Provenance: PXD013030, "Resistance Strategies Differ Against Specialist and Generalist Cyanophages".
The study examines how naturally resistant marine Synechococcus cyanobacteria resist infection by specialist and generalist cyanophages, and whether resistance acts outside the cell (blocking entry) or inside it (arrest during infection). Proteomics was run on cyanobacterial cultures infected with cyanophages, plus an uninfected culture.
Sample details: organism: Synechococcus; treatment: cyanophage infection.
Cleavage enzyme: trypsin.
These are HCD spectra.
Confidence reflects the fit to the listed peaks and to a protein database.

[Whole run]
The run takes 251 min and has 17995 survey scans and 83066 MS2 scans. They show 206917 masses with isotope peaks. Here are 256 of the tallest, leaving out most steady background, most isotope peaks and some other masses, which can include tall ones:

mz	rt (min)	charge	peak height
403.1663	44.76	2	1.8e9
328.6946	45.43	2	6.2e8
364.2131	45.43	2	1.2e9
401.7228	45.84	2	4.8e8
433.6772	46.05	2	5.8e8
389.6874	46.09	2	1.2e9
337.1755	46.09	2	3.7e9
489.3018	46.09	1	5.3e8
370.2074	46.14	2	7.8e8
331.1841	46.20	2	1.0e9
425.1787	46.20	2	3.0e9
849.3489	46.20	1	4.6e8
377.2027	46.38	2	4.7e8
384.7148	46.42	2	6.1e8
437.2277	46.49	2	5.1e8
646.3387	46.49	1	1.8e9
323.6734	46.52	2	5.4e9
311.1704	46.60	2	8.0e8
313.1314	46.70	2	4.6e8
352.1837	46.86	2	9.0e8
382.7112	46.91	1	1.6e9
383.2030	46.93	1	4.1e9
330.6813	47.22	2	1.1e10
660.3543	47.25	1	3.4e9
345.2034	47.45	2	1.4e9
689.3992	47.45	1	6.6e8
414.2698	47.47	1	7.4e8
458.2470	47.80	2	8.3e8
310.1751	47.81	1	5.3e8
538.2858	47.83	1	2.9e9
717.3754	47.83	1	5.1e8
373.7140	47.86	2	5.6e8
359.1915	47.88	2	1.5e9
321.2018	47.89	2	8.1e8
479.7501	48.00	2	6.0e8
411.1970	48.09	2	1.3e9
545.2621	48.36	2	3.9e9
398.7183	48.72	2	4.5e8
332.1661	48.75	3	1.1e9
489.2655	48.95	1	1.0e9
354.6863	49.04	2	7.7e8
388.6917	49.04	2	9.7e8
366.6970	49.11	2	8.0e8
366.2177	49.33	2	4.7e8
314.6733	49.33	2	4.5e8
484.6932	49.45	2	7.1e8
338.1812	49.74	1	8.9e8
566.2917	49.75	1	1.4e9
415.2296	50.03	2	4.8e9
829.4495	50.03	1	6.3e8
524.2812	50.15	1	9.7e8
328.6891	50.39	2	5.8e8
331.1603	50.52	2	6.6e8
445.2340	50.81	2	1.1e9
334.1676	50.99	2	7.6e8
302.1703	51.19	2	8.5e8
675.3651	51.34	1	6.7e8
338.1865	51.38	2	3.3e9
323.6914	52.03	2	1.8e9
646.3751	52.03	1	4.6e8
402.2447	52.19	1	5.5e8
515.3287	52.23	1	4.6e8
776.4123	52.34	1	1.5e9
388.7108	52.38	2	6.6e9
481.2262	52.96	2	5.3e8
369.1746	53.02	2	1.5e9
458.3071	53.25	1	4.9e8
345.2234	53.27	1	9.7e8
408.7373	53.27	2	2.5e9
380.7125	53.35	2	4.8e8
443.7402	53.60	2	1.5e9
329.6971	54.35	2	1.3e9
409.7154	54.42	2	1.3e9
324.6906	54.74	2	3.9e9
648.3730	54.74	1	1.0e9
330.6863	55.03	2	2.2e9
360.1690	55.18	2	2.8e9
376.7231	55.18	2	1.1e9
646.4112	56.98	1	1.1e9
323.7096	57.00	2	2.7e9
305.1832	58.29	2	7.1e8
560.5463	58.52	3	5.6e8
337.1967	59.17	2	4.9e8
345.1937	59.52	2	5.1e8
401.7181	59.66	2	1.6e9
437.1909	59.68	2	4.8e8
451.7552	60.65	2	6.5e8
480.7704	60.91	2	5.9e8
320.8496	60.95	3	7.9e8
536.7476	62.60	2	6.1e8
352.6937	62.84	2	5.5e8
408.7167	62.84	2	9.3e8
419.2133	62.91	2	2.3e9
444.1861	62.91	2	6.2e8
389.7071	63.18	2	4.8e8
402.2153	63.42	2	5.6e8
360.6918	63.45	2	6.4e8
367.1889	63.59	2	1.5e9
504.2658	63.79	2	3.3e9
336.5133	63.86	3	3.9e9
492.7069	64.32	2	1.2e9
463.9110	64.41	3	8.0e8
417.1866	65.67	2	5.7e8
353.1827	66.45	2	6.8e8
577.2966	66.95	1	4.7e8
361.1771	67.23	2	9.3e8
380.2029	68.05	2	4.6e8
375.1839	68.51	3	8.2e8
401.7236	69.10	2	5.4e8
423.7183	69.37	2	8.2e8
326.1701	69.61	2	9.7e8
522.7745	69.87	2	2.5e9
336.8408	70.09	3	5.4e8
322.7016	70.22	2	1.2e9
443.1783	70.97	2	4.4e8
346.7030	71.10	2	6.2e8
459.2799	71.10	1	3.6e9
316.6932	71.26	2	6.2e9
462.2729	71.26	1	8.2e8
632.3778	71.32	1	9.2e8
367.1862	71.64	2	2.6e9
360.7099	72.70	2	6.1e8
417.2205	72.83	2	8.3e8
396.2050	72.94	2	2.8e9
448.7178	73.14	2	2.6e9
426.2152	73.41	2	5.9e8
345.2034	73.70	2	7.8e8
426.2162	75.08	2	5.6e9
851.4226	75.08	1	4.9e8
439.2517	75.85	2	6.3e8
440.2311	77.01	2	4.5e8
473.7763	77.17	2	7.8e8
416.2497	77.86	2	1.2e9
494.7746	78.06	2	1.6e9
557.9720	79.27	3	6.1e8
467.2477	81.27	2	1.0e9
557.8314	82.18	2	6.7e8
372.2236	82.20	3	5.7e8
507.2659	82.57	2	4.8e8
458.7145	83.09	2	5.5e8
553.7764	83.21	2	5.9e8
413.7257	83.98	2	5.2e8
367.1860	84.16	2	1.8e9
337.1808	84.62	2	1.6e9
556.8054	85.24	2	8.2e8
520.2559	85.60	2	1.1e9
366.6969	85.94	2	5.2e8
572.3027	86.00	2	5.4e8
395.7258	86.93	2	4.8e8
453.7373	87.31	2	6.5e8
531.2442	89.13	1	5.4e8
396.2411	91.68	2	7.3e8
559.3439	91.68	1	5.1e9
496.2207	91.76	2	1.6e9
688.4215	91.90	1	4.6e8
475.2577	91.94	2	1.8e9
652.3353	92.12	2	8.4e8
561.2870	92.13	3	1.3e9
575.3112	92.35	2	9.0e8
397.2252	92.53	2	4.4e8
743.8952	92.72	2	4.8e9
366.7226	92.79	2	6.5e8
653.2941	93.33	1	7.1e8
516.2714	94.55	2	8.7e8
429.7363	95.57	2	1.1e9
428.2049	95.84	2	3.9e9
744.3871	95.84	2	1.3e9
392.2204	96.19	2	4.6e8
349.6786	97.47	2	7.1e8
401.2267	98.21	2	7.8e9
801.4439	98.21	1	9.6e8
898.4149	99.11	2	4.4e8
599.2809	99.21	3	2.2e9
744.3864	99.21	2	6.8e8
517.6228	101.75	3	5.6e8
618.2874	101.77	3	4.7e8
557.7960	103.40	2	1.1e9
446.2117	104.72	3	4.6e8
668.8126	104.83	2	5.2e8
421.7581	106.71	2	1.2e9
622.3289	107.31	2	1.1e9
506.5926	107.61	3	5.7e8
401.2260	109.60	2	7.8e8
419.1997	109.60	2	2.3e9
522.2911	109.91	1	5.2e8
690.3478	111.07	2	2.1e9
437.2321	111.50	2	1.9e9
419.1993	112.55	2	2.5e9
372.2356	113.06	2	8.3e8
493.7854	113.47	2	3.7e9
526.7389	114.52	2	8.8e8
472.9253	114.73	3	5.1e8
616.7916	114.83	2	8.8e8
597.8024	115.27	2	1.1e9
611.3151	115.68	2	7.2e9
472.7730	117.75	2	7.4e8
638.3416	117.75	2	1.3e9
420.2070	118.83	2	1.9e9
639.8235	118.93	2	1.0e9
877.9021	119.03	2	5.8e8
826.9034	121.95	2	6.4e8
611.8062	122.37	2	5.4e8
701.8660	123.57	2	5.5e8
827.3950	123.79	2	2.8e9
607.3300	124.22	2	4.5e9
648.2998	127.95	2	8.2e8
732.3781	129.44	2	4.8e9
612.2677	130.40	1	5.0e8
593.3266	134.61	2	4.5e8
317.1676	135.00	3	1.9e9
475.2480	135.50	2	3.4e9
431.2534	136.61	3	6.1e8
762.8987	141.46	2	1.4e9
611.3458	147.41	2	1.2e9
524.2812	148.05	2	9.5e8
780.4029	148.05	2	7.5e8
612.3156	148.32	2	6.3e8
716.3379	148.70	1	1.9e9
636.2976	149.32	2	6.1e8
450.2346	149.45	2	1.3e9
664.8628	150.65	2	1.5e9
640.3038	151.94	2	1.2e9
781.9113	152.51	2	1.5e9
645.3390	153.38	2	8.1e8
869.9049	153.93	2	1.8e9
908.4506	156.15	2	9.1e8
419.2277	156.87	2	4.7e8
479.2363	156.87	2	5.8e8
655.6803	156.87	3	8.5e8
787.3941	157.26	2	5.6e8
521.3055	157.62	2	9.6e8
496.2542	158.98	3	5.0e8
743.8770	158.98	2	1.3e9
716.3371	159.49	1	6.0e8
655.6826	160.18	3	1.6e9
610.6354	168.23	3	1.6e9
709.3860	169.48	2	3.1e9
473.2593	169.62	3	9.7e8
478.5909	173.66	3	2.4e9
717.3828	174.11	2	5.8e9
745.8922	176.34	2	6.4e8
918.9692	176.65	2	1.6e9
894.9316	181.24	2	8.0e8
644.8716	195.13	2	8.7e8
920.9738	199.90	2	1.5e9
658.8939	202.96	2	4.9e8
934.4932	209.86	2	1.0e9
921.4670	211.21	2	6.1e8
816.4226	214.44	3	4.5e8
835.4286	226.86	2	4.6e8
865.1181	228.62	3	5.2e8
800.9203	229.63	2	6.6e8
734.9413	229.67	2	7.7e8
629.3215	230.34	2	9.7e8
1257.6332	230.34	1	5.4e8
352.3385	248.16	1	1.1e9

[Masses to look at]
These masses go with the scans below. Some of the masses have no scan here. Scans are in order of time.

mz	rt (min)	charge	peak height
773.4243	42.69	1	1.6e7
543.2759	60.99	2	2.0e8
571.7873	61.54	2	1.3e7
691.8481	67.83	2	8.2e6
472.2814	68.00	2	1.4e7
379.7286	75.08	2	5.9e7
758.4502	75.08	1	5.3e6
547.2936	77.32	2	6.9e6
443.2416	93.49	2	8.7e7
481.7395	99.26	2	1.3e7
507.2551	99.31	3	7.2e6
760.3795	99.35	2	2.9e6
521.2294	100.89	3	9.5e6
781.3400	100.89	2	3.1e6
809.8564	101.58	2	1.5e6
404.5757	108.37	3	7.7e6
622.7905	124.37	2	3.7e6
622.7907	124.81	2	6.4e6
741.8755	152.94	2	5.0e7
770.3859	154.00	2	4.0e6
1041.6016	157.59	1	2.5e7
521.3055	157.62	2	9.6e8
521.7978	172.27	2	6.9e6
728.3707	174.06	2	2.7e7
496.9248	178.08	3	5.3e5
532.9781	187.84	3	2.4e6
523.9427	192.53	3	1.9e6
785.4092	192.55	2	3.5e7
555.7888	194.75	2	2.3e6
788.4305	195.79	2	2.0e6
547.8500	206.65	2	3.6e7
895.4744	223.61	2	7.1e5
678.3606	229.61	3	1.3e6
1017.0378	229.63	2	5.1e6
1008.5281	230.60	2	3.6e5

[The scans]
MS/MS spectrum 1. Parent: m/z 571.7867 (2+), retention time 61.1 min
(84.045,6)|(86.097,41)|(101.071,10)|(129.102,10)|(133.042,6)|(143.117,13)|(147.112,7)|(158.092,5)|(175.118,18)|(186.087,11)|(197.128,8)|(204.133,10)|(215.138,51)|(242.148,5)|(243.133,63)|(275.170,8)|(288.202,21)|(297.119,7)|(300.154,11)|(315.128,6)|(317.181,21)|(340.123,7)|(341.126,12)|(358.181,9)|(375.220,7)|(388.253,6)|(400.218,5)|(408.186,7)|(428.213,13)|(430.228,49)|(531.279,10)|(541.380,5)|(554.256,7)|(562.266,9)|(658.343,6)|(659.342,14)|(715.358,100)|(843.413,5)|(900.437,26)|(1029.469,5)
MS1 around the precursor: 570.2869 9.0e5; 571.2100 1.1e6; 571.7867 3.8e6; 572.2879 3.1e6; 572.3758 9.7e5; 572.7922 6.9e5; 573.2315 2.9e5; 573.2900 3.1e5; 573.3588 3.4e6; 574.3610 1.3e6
Proposed peptide: LEGQPSTPE[Carbamidomethyl]K [70%]; alternatively something else [30%]
Fragment ions:
y1 +K	147.112
y3 +PE[Carbamidomethyl]	430.228
y4 +T	531.279
y6 +PS	715.358
y6^2	358.181
y7 +Q	843.413
y8 +G	900.437
b2 +LE	243.133
b3 +G	300.154
b4 +Q	428.213
y1-H2O	129.102
a2	215.138
a4	400.218
internal GQ-CO	158.092
internal GQ	186.087
internal EGQ-H2O	297.119
internal EGQ	315.128
E-H2O immonium	84.045
L/I immonium	86.097
Q immonium	101.071

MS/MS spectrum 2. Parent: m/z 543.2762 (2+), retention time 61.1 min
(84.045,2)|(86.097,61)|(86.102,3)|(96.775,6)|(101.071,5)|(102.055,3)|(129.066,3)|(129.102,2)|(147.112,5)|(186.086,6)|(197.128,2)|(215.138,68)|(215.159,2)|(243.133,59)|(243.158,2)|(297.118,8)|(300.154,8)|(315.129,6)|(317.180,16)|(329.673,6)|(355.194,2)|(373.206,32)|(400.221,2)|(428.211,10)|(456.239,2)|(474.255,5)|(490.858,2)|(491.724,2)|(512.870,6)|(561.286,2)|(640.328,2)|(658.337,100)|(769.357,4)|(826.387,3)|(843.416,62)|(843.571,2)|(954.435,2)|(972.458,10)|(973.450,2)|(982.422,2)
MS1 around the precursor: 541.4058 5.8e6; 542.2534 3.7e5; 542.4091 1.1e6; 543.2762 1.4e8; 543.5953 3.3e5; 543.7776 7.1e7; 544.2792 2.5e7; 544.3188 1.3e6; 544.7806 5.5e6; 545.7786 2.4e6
Proposed peptide: LEGQPSTPEK [99%]
Fragment ions:
y1 +K	147.112
y3 +PE	373.206
y4 +T	474.255
y5 +S	561.286
y6 +P	658.337
y6^2	329.673
y8 +GQ	843.416
y9 +E	972.458
b2 +LE	243.133
b3 +G	300.154
b4 +Q	428.211
y1-H2O	129.102
y3-H2O	355.194
y4-H2O	456.239
y6-H2O	640.328
y8-NH3	826.387
a2	215.138
internal GQ	186.086
internal EGQ-H2O	297.118
internal EGQ	315.129
E-H2O immonium	84.045
L/I immonium	86.097
Q immonium	101.071
E immonium	102.055

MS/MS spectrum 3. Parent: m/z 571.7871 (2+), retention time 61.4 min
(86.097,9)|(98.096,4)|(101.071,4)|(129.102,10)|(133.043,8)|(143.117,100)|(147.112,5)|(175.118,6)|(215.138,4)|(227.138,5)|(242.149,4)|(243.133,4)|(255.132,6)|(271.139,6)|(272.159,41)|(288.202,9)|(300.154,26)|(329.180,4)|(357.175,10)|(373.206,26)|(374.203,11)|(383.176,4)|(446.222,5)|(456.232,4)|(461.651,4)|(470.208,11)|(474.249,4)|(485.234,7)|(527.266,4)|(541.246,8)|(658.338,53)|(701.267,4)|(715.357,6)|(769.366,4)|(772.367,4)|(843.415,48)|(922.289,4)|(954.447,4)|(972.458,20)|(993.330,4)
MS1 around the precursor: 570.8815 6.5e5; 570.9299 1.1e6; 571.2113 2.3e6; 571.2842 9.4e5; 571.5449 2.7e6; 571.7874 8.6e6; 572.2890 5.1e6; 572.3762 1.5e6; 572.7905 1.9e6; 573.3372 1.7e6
Compared with scan 2, the neutral mass is about 57.02 Da heavier. Recurring here: scan 2's y1, y3, y4, y6, y8 and y9. Shifted by that mass: scan 2's b2 to 300.154, b3 to 357.175, b4 to 485.234.
Proposed peptide: [Carbamidomethyl]-LEGQPSTPEK [85%]; alternatively something else [15%]
Fragment ions:
y1 +K	147.112
y3 +PE	373.206
y4 +T	474.249
y6 +PS	658.338
y8 +GQ	843.415
y9 +E	972.458
b2 +[Carbamidomethyl]-LE	300.154
b3 +G	357.175
b4 +Q	485.234
y1-H2O	129.102
y7-NH3	769.366
y9-H2O	954.447
a1	143.117
a2	272.159
a3	329.180
L/I immonium	86.097
Q immonium	101.071

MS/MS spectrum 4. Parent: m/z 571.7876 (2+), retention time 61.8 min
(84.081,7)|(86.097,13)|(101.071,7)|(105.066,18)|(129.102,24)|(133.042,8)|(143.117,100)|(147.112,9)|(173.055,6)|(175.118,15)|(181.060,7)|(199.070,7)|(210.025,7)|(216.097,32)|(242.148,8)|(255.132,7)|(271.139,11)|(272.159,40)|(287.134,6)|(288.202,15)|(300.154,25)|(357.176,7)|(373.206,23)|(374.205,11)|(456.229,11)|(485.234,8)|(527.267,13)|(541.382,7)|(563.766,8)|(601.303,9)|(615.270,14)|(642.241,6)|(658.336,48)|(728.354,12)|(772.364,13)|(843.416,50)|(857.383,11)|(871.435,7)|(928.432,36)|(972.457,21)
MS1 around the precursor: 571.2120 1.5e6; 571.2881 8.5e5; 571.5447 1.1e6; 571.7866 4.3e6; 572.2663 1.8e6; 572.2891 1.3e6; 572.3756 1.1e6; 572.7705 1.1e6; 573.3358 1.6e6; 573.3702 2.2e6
The same precursor as scan 3 and at about the same time. The peaks in common include scan 3's b2, b3, b4, y1, y3, y6, y8 and y9.
Proposed peptide: [Carbamidomethyl]-LEGQPSTPEK [80%]; alternatively something else [20%]
Fragment ions:
y1 +K	147.112
y3 +PE	373.206
y6 +PST	658.336
y8 +GQ	843.416
y9 +E	972.457
b2 +[Carbamidomethyl]-LE	300.154
b3 +G	357.176
b4 +Q	485.234
y1-H2O	129.102
a1	143.117
a2	272.159
K-NH3 immonium	84.081
L/I immonium	86.097
Q immonium	101.071

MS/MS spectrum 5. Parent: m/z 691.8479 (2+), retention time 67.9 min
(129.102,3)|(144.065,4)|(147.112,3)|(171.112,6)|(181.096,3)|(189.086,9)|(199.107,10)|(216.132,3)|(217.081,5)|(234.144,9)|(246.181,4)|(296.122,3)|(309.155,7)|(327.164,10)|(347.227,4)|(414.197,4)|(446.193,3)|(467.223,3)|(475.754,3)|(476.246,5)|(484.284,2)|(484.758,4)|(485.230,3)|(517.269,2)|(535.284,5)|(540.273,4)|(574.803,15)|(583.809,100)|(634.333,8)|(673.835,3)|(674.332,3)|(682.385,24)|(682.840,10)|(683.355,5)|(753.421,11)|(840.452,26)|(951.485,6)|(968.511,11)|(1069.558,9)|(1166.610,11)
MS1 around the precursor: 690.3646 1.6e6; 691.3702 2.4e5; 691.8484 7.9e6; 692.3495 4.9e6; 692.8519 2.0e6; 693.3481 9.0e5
Proposed peptide: SEQRYSD[Carbamidomethyl]LISK [35%]; alternatively something else [65%]
Fragment ions:
y1 +K	147.112
y2 +S	234.144
y3 +I	347.227
y9	1166.610
y9^2	583.809
b2 +SE	217.081
y1-H2O	129.102
y2-H2O	216.132
y9-H2O^2	574.803
a2	189.086
precursor-H2O^2	682.840

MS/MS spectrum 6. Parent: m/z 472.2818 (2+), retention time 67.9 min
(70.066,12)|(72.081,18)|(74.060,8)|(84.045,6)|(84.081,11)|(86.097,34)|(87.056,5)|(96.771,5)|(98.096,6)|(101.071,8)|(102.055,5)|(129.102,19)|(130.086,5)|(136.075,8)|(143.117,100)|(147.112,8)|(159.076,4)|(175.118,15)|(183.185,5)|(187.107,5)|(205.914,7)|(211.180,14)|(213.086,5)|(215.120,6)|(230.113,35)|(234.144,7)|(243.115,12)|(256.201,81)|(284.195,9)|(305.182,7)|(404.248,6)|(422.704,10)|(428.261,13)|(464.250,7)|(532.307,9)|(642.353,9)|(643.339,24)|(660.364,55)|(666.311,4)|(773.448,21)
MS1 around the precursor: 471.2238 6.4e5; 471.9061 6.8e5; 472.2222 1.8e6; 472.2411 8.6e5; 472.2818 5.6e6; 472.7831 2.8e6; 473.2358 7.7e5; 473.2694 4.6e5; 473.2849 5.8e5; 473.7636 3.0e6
Proposed peptide: [Carbamidomethyl]-LIQQVASK [75%]; alternatively something else [25%]
Fragment ions:
y1 +K	147.112
y2 +S	234.144
y3 +A	305.182
y4 +V	404.248
y5 +Q	532.307
y6 +Q	660.364
y7 +I	773.448
b2 +[Carbamidomethyl]-LI	284.195
y1-H2O	129.102
y1-NH3	130.086
y6-H2O	642.353
y6-NH3	643.339
a1	143.117
a2	256.201
internal AS	159.076
V immonium	72.081
Q-NH3 immonium	84.045
K-NH3 immonium	84.081
L/I immonium	86.097
Q immonium	101.071

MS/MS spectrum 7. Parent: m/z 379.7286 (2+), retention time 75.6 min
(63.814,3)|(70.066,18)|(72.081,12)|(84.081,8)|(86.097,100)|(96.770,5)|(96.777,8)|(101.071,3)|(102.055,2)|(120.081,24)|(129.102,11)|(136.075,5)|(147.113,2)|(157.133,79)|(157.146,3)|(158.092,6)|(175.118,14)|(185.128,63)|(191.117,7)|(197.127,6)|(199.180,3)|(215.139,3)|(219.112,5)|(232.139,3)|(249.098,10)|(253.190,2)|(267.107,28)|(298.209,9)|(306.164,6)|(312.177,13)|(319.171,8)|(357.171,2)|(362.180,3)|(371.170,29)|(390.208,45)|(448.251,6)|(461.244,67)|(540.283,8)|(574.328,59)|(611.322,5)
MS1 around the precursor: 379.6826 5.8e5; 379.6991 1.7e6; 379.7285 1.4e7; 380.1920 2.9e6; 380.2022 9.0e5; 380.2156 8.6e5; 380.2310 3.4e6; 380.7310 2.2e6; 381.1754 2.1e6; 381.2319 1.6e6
Proposed peptide: ALLAASGR [95%]
Fragment ions:
y1 +R	175.118
y2 +G	232.139
y3 +S	319.171
y4 +A	390.208
y5 +A	461.244
y6 +L	574.328
b2 +AL	185.128
b3 +L	298.209
y1-NH3	158.092
a2	157.133
L/I immonium	86.097

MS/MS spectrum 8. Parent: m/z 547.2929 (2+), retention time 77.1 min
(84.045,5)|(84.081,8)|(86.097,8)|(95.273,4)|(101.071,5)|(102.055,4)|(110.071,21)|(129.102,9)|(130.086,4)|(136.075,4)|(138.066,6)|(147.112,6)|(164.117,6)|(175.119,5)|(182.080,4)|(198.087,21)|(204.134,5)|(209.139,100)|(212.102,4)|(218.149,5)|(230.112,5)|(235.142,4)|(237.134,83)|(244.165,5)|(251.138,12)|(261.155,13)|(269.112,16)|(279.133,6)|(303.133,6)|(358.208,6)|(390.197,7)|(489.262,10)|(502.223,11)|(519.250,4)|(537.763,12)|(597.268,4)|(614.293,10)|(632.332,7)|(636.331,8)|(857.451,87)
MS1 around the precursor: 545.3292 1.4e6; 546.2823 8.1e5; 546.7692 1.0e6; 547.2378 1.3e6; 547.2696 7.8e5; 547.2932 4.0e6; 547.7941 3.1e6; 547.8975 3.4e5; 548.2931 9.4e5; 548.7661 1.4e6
Proposed peptide: HVPGTIMNPK [90%]
Fragment ions:
y1 +K	147.112
y2 +P	244.165
y3 +N	358.208
y8	857.451
b2 +HV	237.134
y1-H2O	129.102
y1-NH3	130.086
a2	209.139
internal NP	212.102
internal PGTIMN	614.293
K-NH3 immonium	84.081
L/I immonium	86.097
H immonium	110.071

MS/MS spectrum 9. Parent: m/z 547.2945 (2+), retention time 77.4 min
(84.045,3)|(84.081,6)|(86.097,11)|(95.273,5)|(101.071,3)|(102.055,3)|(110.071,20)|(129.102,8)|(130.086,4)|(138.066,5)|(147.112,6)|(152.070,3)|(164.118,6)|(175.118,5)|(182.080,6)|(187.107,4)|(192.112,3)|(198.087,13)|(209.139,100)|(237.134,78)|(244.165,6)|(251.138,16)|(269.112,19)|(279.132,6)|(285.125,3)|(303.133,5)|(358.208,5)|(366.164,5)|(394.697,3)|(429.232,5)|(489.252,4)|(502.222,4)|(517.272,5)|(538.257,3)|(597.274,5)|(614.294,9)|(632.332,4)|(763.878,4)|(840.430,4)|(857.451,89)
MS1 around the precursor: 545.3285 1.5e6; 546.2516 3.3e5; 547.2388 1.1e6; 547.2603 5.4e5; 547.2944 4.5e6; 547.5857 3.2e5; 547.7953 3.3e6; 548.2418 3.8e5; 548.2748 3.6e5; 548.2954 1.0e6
The same precursor as scan 8 and at about the same time. Shared peaks include scan 8's b2, y1, y2, y3 and y8.
Proposed peptide: HVPGTIMNPK [99%]
Fragment ions:
y1 +K	147.112
y2 +P	244.165
y3 +N	358.208
y4 +M	489.252
y8	857.451
y8^2	429.232
b2 +HV	237.134
y1-H2O	129.102
y1-NH3	130.086
y8-NH3	840.430
a2	209.139
internal PGTIMN	614.294
K-NH3 immonium	84.081
L/I immonium	86.097
H immonium	110.071

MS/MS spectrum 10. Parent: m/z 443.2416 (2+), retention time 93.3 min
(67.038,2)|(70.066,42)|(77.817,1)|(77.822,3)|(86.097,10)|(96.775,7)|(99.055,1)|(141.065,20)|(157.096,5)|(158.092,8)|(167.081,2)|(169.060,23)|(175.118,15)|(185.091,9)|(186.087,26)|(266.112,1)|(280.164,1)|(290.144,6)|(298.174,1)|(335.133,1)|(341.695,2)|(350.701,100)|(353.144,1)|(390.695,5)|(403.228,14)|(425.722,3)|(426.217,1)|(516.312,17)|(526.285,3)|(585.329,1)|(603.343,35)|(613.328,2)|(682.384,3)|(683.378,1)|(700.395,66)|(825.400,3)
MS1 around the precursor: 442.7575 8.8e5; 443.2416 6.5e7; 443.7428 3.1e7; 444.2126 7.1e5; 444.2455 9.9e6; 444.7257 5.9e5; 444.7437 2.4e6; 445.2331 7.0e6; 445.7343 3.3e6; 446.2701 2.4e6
Proposed peptide: ANPSLLDR [99%]
Fragment ions:
y1 +R	175.118
y2 +D	290.144
y3 +L	403.228
y4 +L	516.312
y5 +S	603.343
y6 +P	700.395
y6^2	350.701
b2 +AN	186.087
y5-H2O	585.329
y6-H2O	682.384
y6-H2O^2	341.695
b2-NH3	169.060
b3-NH3	266.112
b4-NH3	353.144
a2	158.092
internal PS-CO	157.096
internal PS-H2O	167.081
internal PS	185.091
internal PSL-H2O	280.164
internal PSL	298.174
internal PSLLD	526.285
P immonium	70.066
L/I immonium	86.097

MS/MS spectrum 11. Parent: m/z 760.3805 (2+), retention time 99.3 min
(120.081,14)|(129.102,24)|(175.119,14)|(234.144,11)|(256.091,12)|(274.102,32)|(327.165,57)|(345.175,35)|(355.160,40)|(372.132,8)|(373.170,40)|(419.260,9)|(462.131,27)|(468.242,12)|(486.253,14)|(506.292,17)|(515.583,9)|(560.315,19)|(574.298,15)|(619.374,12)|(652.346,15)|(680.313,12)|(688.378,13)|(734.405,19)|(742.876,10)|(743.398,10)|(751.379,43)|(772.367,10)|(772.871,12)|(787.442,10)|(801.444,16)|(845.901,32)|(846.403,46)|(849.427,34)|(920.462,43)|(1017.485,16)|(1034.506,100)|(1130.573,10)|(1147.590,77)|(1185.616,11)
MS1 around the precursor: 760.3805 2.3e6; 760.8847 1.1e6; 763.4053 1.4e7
Proposed peptide: ESGVINADDLSK[Carbamidomethyl]SK [90%]
Fragment ions:
y2 +SK	234.144
y3 +K[Carbamidomethyl]	419.260
y4 +S	506.292
y5 +L	619.374
y6 +D	734.405
y7 +D	849.427
y8 +A	920.462
y9 +N	1034.506
y10 +I	1147.590
y10^2	574.298
y12^2 +GV	652.346
b3 +ESG	274.102
b4 +V	373.170
b5 +I	486.253
y1-H2O	129.102
y9-NH3	1017.485
y10-NH3	1130.573
b3-H2O	256.091
b4-H2O	355.160
b5-H2O	468.242
a4	345.175
precursor-H2O^2	751.379

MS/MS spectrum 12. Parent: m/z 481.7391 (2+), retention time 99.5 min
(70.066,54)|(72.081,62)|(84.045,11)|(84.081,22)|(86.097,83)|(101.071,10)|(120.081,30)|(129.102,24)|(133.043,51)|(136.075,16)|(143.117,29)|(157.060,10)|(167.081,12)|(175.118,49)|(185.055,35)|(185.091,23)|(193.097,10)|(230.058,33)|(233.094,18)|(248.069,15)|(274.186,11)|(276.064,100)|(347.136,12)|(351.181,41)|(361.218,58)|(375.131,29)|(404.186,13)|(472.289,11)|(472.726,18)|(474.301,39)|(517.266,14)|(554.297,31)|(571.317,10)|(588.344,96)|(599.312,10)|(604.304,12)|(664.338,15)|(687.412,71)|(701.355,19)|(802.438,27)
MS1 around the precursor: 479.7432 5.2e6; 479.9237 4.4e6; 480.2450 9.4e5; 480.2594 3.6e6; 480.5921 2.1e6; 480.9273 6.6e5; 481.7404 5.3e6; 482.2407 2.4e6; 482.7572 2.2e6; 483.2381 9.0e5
Proposed peptide: C[Carbamidomethyl]DVNISVR [99%]
Fragment ions:
y1 +R	175.118
y2 +V	274.186
y3 +S	361.218
y4 +I	474.301
y5 +N	588.344
y6 +V	687.412
y7 +D	802.438
b2 +C[Carbamidomethyl]D	276.064
b3 +V	375.131
y5-NH3	571.317
a1	133.043
a2	248.069
a3	347.136
V immonium	72.081
L/I immonium	86.097

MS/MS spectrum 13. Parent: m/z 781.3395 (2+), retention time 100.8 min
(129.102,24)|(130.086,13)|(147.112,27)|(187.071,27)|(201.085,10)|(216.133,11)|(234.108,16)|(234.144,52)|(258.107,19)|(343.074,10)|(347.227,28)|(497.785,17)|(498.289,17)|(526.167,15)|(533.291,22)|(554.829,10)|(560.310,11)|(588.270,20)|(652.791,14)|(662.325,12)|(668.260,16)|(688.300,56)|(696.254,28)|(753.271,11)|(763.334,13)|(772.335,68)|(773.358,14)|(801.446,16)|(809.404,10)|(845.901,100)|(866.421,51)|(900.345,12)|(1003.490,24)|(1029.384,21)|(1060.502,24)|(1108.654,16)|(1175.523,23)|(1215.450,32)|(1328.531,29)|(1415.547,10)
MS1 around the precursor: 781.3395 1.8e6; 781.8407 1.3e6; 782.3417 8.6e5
Proposed peptide: GEAEDGHGFEGELSK [99%]
Fragment ions:
y1 +K	147.112
y2 +S	234.144
y3 +L	347.227
y5 +GE	533.291
y6 +E	662.325
y7 +F	809.404
y8 +G	866.421
y9 +H	1003.490
y10 +G	1060.502
y11 +D	1175.523
y11^2	588.270
y12^2 +E	652.791
y13^2 +A	688.300
b2 +GE	187.071
b3 +A	258.107
b7	696.254
b8 +G	753.271
b9 +F	900.345
b10 +E	1029.384
b12 +GE	1215.450
b13 +L	1328.531
y1-H2O	129.102
y1-NH3	130.086
y2-H2O	216.133
a7	668.260
precursor-H2O^2	772.335
internal EA	201.085

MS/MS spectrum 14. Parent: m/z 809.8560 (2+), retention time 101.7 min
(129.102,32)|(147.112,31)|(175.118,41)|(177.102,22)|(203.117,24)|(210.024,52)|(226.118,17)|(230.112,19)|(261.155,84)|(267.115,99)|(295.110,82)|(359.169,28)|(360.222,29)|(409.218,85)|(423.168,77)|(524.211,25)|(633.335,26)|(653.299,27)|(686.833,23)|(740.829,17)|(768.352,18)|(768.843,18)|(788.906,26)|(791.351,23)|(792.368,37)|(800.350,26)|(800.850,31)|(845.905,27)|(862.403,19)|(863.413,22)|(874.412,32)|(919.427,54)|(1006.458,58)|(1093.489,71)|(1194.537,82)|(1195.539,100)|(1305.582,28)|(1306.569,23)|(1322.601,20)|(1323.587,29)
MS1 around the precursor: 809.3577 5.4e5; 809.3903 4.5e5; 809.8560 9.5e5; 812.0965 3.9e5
Proposed peptide: unassigned

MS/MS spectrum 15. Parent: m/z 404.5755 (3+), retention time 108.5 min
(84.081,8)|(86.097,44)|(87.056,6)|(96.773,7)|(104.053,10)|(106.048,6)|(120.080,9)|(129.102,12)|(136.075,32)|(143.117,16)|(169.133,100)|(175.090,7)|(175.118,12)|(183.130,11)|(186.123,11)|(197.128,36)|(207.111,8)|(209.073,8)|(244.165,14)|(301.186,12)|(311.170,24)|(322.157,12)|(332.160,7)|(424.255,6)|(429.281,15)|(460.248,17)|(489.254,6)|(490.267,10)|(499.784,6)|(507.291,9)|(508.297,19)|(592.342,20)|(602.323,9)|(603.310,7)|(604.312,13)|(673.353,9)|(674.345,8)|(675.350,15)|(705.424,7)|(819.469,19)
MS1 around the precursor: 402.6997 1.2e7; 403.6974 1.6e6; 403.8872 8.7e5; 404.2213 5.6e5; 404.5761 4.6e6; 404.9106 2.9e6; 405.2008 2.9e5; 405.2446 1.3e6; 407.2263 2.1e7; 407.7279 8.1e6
Proposed peptide: none found

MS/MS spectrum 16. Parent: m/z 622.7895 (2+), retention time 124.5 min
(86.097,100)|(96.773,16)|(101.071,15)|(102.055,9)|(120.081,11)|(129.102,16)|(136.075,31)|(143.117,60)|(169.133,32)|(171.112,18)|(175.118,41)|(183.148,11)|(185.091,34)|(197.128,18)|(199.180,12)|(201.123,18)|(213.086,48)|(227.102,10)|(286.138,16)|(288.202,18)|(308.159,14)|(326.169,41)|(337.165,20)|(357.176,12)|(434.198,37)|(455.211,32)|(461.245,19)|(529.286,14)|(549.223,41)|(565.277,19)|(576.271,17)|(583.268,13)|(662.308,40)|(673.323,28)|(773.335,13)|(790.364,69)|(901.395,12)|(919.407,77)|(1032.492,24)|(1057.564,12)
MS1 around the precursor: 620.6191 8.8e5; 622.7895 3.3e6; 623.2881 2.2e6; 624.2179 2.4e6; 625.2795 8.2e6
Proposed peptide: DPLEQIDSGDR [99%]
Fragment ions:
y1 +R	175.118
y4 +SGD	434.198
y5 +D	549.223
y6 +I	662.308
y7 +Q	790.364
y8 +E	919.407
y9 +L	1032.492
y10^2 +P	565.277
b2 +DP	213.086
b3 +L	326.169
b4 +E	455.211
b5 +Q	583.268
y7-NH3	773.335
y8-H2O	901.395
b3-H2O	308.159
a2	185.091
internal QID	357.176
L/I immonium	86.097
Q immonium	101.071
E immonium	102.055

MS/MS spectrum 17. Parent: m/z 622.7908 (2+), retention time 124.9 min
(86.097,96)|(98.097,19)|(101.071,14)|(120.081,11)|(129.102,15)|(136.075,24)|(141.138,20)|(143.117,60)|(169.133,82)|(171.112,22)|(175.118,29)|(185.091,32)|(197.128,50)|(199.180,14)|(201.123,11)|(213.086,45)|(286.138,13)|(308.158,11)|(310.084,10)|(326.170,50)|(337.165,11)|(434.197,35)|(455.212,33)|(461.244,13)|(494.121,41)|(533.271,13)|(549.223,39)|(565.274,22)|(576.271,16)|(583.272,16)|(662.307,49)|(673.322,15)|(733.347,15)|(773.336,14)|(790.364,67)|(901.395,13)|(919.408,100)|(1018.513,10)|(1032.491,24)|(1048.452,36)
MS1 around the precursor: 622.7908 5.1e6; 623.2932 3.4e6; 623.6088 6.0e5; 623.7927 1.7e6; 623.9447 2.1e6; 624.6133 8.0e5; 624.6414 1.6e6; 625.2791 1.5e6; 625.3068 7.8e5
The same precursor as scan 16 and at about the same time. Recurring here: that scan's y1, y4, y5, y6, y7, y8, y9 and y10^2.
Proposed peptide: DPLEQIDSGDR [99%]
Fragment ions:
y1 +R	175.118
y4 +SGD	434.197
y5 +D	549.223
y6 +I	662.307
y7 +Q	790.364
y8 +E	919.408
y9 +L	1032.491
y10^2 +P	565.274
b2 +DP	213.086
b3 +L	326.170
b4 +E	455.212
b5 +Q	583.272
y7-NH3	773.336
y8-H2O	901.395
b3-H2O	308.158
a2	185.091
L/I immonium	86.097
Q immonium	101.071

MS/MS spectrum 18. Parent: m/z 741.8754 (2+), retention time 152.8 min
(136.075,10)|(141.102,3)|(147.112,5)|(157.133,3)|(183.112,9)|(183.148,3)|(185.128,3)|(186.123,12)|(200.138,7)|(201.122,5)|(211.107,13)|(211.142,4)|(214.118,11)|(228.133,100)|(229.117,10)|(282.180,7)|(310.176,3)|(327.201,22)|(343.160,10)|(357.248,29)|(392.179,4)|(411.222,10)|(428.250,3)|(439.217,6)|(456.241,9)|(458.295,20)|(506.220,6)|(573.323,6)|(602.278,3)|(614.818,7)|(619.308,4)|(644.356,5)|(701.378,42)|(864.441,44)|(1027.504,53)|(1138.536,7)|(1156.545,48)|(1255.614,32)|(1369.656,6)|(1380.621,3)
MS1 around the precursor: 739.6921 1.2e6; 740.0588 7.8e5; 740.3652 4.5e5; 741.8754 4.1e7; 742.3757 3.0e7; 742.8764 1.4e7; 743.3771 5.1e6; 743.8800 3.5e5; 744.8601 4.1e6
Proposed peptide: INVEYYGADTPLK [99%]
Fragment ions:
y1 +K	147.112
y3 +PL	357.248
y4 +T	458.295
y5 +D	573.323
y6 +A	644.356
y7 +G	701.378
y8 +Y	864.441
y9 +Y	1027.504
y10 +E	1156.545
y11 +V	1255.614
y12 +N	1369.656
b2 +IN	228.133
b3 +V	327.201
b4 +E	456.241
b5 +Y	619.308
y10-H2O	1138.536
b2-NH3	211.107
b3-NH3	310.176
b4-NH3	439.217
b5-NH3	602.278
a2	200.138
a4	428.250
internal PL-CO	183.148
internal NV-CO	186.123
internal VE-CO	201.122
internal PL	211.142
internal NV	214.118
internal VE	229.117
internal NVE	343.160
internal VEY	392.179
internal NVEY	506.220
Y immonium	136.075

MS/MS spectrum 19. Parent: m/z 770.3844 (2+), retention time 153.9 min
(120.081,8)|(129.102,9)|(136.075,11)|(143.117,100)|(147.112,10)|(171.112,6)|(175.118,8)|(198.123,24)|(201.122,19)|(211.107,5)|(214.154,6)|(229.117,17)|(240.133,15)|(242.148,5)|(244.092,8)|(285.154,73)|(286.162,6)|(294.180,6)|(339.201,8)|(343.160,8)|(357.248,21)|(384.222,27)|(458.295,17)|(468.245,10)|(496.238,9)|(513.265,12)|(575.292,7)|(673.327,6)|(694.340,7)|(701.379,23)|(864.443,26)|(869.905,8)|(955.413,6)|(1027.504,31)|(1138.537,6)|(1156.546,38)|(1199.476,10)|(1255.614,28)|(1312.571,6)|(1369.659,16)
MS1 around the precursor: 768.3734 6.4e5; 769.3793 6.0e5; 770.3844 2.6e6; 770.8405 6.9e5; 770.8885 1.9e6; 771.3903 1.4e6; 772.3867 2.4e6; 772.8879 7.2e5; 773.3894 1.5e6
Compared with scan 18, the neutral mass is about 57.02 Da heavier. Shared peaks include scan 18's y3, y4, y7, y8, y9, y10, y11 and y12. Moved by the same mass: that scan's b2 to 285.154, b3 to 384.222, b4 to 513.265.
Proposed peptide: [Carbamidomethyl]-INVEYYGADTPLK [85%]; alternatively something else [15%]
Fragment ions:
y1 +K	147.112
y3 +PL	357.248
y4 +T	458.295
y7 +GAD	701.379
y8 +Y	864.443
y9 +Y	1027.504
y10 +E	1156.546
y11 +V	1255.614
y12 +N	1369.659
b1 +[Carbamidomethyl]-I	171.112
b2 +N	285.154
b3 +V	384.222
b4 +E	513.265
y1-H2O	129.102
y10-H2O	1138.537
b4-NH3	496.238
a1	143.117
internal VE-CO	201.122
internal VE-H2O	211.107
internal VE	229.117
internal GAD	244.092
internal NVE	343.160
Y immonium	136.075

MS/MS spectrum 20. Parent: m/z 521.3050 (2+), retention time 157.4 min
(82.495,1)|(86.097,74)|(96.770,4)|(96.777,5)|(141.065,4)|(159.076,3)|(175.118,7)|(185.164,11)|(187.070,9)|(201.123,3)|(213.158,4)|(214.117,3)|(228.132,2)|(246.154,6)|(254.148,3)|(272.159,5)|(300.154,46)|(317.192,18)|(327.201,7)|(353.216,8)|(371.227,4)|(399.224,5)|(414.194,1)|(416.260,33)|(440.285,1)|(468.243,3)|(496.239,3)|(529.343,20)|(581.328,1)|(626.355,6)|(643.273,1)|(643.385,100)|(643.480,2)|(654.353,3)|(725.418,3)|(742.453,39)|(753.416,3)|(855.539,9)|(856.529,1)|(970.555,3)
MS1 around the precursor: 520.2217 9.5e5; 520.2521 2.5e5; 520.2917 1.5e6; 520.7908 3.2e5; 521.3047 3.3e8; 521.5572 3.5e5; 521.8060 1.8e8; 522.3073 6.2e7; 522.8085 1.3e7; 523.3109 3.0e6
Proposed peptide: ADLVNLVAAR [99%]
Fragment ions:
y1 +R	175.118
y2 +A	246.154
y3 +A	317.192
y4 +V	416.260
y5 +L	529.343
y6 +N	643.385
y7 +V	742.453
y8 +L	855.539
y9 +D	970.555
b2 +AD	187.070
b3 +L	300.154
b4 +V	399.224
b7 +NLV	725.418
b5-NH3	496.239
a2	159.076
a3	272.159
a4	371.227
internal LV-CO	185.164
internal LV	213.158
internal VN	214.117
internal NL	228.132
internal LVN	327.201
internal LVNL	440.285
L/I immonium	86.097

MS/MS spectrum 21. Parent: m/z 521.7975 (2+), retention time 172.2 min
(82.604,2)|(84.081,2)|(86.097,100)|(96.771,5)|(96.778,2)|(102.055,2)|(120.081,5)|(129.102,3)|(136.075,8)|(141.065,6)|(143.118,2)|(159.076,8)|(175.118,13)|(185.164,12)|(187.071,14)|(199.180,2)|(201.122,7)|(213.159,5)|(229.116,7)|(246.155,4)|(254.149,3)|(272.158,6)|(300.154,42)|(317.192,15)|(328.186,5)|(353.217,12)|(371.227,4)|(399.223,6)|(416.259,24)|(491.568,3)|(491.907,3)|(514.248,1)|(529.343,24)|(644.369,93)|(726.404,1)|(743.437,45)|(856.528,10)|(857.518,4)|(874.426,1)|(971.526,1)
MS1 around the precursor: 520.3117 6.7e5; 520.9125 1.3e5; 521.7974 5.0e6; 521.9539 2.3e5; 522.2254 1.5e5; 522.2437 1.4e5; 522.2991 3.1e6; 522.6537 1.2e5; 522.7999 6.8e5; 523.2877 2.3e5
Against scan 20, the neutral mass is about 0.99 Da heavier. Shared peaks include scan 20's b2, b3, b4, y1, y2, y3, y4 and y5. Moved by the same mass: that scan's b7 to 726.404, y6 to 644.369, y7 to 743.437, y8 to 856.528.
Proposed peptide: ADLVN[Deamidated]LVAAR [99%]
Fragment ions:
y1 +R	175.118
y2 +A	246.155
y3 +A	317.192
y4 +V	416.259
y5 +L	529.343
y6 +N[Deamidated]	644.369
y7 +V	743.437
y8 +L	856.528
b2 +AD	187.071
b3 +L	300.154
b4 +V	399.223
b5 +N[Deamidated]	514.248
b7 +LV	726.404
a2	159.076
a3	272.158
a4	371.227
internal LV-CO	185.164
internal DL-CO	201.122
internal LV	213.159
internal DL	229.116
internal DLV	328.186
L/I immonium	86.097

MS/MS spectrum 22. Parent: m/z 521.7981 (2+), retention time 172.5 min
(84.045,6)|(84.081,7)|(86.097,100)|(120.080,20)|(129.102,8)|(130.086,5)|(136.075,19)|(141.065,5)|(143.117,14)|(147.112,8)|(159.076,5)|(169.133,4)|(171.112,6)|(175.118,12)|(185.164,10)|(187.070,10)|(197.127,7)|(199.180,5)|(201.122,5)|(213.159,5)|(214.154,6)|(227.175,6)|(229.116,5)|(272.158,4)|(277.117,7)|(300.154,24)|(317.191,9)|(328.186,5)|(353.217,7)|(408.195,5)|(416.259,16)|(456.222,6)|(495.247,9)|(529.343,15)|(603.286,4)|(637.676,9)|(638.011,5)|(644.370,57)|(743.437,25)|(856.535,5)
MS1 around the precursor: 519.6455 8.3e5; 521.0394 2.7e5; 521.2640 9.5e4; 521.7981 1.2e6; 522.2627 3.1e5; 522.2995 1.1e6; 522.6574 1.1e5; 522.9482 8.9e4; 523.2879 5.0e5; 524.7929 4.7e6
The same precursor as scan 21 and at about the same time. Shared peaks include scan 21's b2, b3, y1, y3, y4, y5, y6 and y7.
Proposed peptide: ADLVN[Deamidated]LVAAR [99%]
Fragment ions:
y1 +R	175.118
y3 +AA	317.191
y4 +V	416.259
y5 +L	529.343
y6 +N[Deamidated]	644.370
y7 +V	743.437
b2 +AD	187.070
b3 +L	300.154
a2	159.076
a3	272.158
internal VA-CO	143.117
internal VA	171.112
internal LV-CO	185.164
internal DL-CO	201.122
internal LV	213.159
internal DL	229.116
internal DLV	328.186
L/I immonium	86.097

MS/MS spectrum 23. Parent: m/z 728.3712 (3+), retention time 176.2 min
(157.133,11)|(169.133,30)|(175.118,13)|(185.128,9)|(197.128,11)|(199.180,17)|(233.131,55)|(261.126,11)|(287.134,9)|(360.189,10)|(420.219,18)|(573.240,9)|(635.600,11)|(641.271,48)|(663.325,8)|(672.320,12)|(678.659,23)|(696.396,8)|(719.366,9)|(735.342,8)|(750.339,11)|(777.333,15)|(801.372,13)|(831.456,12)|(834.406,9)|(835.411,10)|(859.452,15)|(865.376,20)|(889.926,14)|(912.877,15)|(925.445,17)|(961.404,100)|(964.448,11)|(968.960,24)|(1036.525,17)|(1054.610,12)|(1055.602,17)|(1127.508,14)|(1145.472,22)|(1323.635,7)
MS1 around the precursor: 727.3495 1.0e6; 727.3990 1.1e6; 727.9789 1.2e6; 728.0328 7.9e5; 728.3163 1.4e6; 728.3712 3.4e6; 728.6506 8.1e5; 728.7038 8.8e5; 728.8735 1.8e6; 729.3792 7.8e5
Proposed peptide: IAVTDPVYPVYVDSNVM[Oxidation]AGR at M+1 [90%]
Fragment ions:
y1 +R	175.118
y6	663.325
y8 +DS	865.376
y9 +V	964.448
y10 +Y	1127.508
y12 +PV	1323.635
b2 +IA	185.128
b7	696.396
b8 +Y	859.452
y13-NH3^2	735.342
a2	157.133
a8	831.456

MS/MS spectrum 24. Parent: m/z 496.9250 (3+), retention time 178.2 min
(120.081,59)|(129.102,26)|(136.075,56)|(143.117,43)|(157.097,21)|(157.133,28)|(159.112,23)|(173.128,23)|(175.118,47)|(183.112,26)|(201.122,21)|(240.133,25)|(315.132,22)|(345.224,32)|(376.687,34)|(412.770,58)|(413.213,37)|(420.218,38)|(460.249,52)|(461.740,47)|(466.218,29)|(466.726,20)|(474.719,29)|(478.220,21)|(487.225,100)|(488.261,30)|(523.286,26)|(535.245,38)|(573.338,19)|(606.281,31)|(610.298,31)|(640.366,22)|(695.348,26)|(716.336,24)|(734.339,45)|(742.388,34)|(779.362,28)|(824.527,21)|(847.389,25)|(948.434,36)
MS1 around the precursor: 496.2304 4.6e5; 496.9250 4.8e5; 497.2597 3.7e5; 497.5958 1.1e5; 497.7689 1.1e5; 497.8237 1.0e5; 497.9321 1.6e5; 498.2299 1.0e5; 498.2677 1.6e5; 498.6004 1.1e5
Proposed peptide: VGLSALTMAEH[Carbamidomethyl]FR [55%]; alternatively VGLSALTMAE[Carbamidomethyl]HFR [15%]; alternatively something else [30%]
The fragments leave the site open.
Fragment ions for the first candidate:
y1 +R	175.118
y6	847.389
y7 +T	948.434
y7^2	474.719
y10^2 +SAL	610.298
y12^2 +GL	695.348
b2 +VG	157.097
a2	129.102
F immonium	120.081

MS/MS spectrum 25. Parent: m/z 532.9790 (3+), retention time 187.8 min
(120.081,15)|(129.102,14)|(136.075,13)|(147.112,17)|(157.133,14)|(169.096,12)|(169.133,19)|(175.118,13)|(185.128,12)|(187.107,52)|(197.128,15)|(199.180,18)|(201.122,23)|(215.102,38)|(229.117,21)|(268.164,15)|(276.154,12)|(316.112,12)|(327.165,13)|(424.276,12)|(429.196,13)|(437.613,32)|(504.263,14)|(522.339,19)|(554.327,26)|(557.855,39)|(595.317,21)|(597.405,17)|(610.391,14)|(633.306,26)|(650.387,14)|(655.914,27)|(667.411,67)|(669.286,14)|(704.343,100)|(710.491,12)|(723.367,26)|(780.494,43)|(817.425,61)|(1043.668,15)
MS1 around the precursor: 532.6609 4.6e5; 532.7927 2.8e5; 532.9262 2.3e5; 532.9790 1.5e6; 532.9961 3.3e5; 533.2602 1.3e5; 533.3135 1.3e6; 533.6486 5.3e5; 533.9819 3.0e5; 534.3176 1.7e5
Proposed peptide: TGK[Carbamidomethyl]PLLIIAEDIEK [40%]; alternatively [Carbamidomethyl]-TGKPLLIIAEDIEK [25%]; alternatively something else [35%]
The fragments leave the site open.
Fragment ions for the first candidate:
y1 +K	147.112
y2 +E	276.154
y4 +DI	504.263
y5 +E	633.306
y6 +A	704.343
y7 +I	817.425
b5	554.327
b6 +L	667.411
b7 +I	780.494
y1-H2O	129.102
b3-NH3	327.165
b6-NH3	650.387
internal IA-CO	157.133
internal IA	185.128
internal DI-CO	201.122
internal DI	229.117
internal AED	316.112
internal IAED	429.196

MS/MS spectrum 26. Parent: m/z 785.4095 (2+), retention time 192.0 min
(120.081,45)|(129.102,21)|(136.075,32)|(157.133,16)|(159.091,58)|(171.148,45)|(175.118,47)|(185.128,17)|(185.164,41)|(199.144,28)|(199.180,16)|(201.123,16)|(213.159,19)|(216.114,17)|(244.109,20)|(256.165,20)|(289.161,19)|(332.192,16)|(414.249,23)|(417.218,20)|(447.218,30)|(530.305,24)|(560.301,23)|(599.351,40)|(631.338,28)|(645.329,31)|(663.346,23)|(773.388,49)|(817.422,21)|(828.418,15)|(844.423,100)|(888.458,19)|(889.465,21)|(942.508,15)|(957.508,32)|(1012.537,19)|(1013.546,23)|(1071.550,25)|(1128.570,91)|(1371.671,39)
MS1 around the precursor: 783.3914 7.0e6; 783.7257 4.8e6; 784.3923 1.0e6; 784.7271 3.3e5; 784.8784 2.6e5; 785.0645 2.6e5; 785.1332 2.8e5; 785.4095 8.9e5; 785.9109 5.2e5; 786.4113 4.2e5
Proposed peptide: VVGWGNLAQDLQNR [99%]
Fragment ions:
y1 +R	175.118
y2 +N	289.161
y3 +Q	417.218
y4 +L	530.305
y5 +D	645.329
y6 +Q	773.388
y7 +A	844.423
y8 +L	957.508
y9 +N	1071.550
y10 +G	1128.570
y12 +GW	1371.671
b2 +VV	199.144
b3 +G	256.165
a2	171.148
internal LA-CO	157.133
internal LA	185.128
internal GW-CO	216.114
internal GW	244.109
W immonium	159.091

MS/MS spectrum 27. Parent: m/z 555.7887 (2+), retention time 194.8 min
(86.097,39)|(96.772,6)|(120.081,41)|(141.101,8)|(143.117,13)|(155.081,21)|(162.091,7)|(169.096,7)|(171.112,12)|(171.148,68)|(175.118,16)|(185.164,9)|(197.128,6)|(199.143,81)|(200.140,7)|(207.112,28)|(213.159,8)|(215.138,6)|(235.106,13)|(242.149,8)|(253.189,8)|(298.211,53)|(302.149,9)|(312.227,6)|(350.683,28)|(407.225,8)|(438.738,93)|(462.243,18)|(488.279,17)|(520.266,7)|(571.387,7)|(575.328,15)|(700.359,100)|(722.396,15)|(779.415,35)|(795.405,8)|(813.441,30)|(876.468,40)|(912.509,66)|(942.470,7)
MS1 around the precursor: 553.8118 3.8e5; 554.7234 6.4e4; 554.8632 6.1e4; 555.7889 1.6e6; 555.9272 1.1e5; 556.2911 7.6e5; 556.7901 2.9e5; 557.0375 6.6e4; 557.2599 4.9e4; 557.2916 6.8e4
Proposed peptide: FSPGFLWTR [99%]
Fragment ions:
y1 +R	175.118
y3 +WT	462.243
y4 +L	575.328
y5 +F	722.396
y6 +G	779.415
y7 +P	876.468
y7^2	438.738
b2 +FS	235.106
a2	207.112
internal PGF	302.149
L/I immonium	86.097
F immonium	120.081

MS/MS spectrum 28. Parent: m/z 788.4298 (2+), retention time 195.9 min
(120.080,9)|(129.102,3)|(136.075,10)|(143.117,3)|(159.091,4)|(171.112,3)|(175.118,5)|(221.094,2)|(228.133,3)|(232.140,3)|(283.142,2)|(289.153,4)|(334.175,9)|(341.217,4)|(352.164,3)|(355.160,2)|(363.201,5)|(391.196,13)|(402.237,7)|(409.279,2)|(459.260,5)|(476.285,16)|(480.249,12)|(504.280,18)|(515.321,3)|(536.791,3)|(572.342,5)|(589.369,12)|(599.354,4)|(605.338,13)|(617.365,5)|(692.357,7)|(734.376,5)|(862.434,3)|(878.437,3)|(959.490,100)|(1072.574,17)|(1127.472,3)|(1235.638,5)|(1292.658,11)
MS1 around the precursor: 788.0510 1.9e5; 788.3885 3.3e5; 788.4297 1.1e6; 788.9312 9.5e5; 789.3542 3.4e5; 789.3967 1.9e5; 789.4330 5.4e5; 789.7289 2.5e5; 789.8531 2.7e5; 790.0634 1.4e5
Proposed peptide: LGIGYLPQEPSVFR [50%]; alternatively LGLGYLPQEPSVFR [50%]
These differ only by I and L, which have the same mass.
Fragment ions for the first candidate:
y1 +R	175.118
y5	605.338
y6 +E	734.376
y7 +Q	862.434
y8 +P	959.490
y8^2	480.249
y9 +L	1072.574
y9^2	536.791
y10 +Y	1235.638
y11 +G	1292.658
b2 +LG	171.112
b4 +IG	341.217
b5 +Y	504.280
b6 +L	617.365
b6-H2O	599.354
a2	143.117
a5	476.285
a6	589.369
internal GIG	228.133
internal IGY	334.175
internal PQE	355.160
internal GIGY	391.196
F immonium	120.080
Y immonium	136.075

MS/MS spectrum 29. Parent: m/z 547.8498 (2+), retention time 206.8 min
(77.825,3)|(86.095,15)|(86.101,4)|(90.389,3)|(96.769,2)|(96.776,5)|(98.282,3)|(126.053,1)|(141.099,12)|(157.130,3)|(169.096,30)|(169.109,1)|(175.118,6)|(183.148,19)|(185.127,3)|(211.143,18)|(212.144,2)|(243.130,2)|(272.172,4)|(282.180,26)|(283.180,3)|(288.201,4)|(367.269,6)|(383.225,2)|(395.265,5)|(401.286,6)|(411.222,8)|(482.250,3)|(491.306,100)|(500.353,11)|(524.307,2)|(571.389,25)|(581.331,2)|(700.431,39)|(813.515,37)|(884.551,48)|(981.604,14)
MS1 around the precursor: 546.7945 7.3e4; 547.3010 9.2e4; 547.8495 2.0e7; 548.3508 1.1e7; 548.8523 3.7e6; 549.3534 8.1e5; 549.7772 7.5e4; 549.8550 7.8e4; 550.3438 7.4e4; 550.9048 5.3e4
Proposed peptide: LPALEAVLLR [99%]
Fragment ions:
y1 +R	175.118
y2 +L	288.201
y3 +L	401.286
y4 +V	500.353
y5 +A	571.389
y6 +E	700.431
y7 +L	813.515
y8 +A	884.551
y9 +P	981.604
y9^2	491.306
b2 +LP	211.143
b3 +A	282.180
b4 +L	395.265
b5 +E	524.307
a2	183.148
a4	367.269
internal PA	169.096
internal AL	185.127
internal LE	243.130
internal PALE	411.222
L/I immonium	86.095

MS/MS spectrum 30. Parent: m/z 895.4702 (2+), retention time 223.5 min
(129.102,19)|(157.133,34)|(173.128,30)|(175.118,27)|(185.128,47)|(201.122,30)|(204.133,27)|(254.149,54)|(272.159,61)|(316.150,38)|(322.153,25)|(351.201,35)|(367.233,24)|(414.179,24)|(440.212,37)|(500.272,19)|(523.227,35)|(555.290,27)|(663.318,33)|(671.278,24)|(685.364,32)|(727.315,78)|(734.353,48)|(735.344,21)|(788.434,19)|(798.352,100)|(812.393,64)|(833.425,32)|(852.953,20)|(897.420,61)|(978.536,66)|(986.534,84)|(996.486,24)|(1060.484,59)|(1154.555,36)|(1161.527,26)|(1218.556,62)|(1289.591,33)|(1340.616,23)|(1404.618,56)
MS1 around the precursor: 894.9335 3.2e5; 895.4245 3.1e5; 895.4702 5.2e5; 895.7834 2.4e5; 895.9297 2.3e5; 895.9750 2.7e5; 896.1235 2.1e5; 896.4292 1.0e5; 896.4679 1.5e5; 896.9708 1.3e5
Proposed peptide: M[Oxidation]LQAAE[Dehydrated]GLPVNLGFFGK [35%]; alternatively something else [65%]
Fragment ions:
y2 +GK	204.133
y3 +F	351.201
y5 +GF	555.290
y9	978.536
b8	812.393
y1-H2O	129.102

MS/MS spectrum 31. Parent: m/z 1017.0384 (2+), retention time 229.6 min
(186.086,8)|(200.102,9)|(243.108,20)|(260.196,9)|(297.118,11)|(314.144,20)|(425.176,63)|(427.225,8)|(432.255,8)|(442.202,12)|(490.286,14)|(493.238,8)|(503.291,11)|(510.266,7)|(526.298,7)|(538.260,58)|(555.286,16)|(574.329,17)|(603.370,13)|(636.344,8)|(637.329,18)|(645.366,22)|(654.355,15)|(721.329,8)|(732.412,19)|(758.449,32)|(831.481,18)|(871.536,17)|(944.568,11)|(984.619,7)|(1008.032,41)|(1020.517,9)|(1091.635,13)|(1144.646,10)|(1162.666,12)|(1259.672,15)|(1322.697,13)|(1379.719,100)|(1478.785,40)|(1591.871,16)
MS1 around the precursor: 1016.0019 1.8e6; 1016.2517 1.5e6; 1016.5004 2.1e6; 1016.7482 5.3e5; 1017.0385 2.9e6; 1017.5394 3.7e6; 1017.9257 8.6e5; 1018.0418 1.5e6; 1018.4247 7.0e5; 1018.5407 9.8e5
Proposed peptide: QAGGQLVGC[Carbamidomethyl]AFIVELTELK [99%]
Fragment ions:
y2 +LK	260.196
y4 +TE	490.286
y5 +L	603.370
y6 +E	732.412
y7 +V	831.481
y8 +I	944.568
y9 +F	1091.635
y10 +A	1162.666
y11 +C[Carbamidomethyl]	1322.697
y12 +G	1379.719
y13 +V	1478.785
y14 +L	1591.871
b2 +QA	200.102
b4 +GG	314.144
b5 +Q	442.202
b6 +L	555.286
b7 +V	654.355
b4-NH3	297.118
b5-NH3	425.176
b6-NH3	538.260
b7-H2O	636.344
b7-NH3	637.329
precursor-H2O^2	1008.032
internal GQ	186.086
internal GGQ	243.108

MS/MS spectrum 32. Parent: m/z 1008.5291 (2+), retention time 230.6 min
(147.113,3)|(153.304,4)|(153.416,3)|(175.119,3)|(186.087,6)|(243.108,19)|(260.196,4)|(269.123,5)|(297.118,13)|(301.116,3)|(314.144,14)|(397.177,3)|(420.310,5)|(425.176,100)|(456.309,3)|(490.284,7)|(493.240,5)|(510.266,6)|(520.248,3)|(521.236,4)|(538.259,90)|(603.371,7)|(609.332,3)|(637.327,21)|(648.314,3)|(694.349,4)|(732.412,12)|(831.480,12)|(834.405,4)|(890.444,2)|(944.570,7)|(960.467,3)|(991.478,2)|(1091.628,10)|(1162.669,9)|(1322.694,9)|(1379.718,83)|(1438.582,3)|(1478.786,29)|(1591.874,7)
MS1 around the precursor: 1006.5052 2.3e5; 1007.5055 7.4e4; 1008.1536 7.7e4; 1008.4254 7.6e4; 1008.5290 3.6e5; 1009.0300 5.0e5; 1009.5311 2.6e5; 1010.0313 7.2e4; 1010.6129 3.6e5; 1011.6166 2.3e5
Against scan 31, the neutral mass is about 17.02 Da lighter. Recurring here: scan 31's y7, y8, y9, y10, y11, y12, y13 and y14. Moved by the same mass: that scan's b4 to 297.118, b5 to 425.176, b6 to 538.259, b7 to 637.327.
Proposed peptide: [Gln->pyro-Glu]-QAGGQLVGC[Carbamidomethyl]AFIVELTELK [99%]
Fragment ions:
y1 +K	147.113
y2 +L	260.196
y4 +TE	490.284
y5 +L	603.371
y6 +E	732.412
y7 +V	831.480
y8 +I	944.570
y9 +F	1091.628
y10 +A	1162.669
y11 +C[Carbamidomethyl]	1322.694
y12 +G	1379.718
y13 +V	1478.786
y14 +L	1591.874
b4	297.118
b5 +Q	425.176
b6 +L	538.259
b7 +V	637.327
b8 +G	694.349
b6-H2O	520.248
b6-NH3	521.236
a4	269.123
a6	510.266
a7	609.332
internal GQ	186.087
internal GGQ	243.108
internal AGGQ	314.144

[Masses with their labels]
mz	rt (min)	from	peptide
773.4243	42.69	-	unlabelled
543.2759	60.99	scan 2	LEGQPSTPEK
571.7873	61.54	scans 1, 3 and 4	[Carbamidomethyl]-LEGQPSTPEK
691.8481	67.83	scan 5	SEQRYSD[Carbamidomethyl]LISK (only a guess)
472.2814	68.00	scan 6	[Carbamidomethyl]-LIQQVASK (uncertain)
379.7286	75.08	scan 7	ALLAASGR
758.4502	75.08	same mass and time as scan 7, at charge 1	ALLAASGR
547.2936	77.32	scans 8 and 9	HVPGTIMNPK
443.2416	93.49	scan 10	ANPSLLDR
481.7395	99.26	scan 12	C[Carbamidomethyl]DVNISVR
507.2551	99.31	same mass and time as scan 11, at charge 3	ESGVINADDLSK[Carbamidomethyl]SK
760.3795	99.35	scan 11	ESGVINADDLSK[Carbamidomethyl]SK
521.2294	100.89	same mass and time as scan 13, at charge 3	GEAEDGHGFEGELSK
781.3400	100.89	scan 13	GEAEDGHGFEGELSK
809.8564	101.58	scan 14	unlabelled
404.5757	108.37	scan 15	unlabelled
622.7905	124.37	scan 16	DPLEQIDSGDR
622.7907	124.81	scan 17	DPLEQIDSGDR
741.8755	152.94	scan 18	INVEYYGADTPLK
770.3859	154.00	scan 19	[Carbamidomethyl]-INVEYYGADTPLK
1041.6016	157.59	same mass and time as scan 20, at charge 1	ADLVNLVAAR
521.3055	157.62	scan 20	ADLVNLVAAR
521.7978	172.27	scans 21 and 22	ADLVN[Deamidated]LVAAR
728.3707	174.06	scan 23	IAVTDPVYPVYVDSNVM[Oxidation]AGR at M+1
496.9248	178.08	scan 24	VGLSALTMAEH[Carbamidomethyl]FR (uncertain)
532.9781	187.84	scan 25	TGK[Carbamidomethyl]PLLIIAEDIEK (only a guess)
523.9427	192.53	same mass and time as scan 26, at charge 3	VVGWGNLAQDLQNR
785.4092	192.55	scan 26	VVGWGNLAQDLQNR
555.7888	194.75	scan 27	FSPGFLWTR
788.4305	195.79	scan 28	LGIGYLPQEPSVFR (I or L uncertain)
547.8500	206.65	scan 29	LPALEAVLLR
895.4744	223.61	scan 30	M[Oxidation]LQAAE[Dehydrated]GLPVNLGFFGK (only a guess)
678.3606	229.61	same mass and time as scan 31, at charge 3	QAGGQLVGC[Carbamidomethyl]AFIVELTELK
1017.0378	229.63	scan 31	QAGGQLVGC[Carbamidomethyl]AFIVELTELK
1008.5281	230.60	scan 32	[Gln->pyro-Glu]-QAGGQLVGC[Carbamidomethyl]AFIVELTELK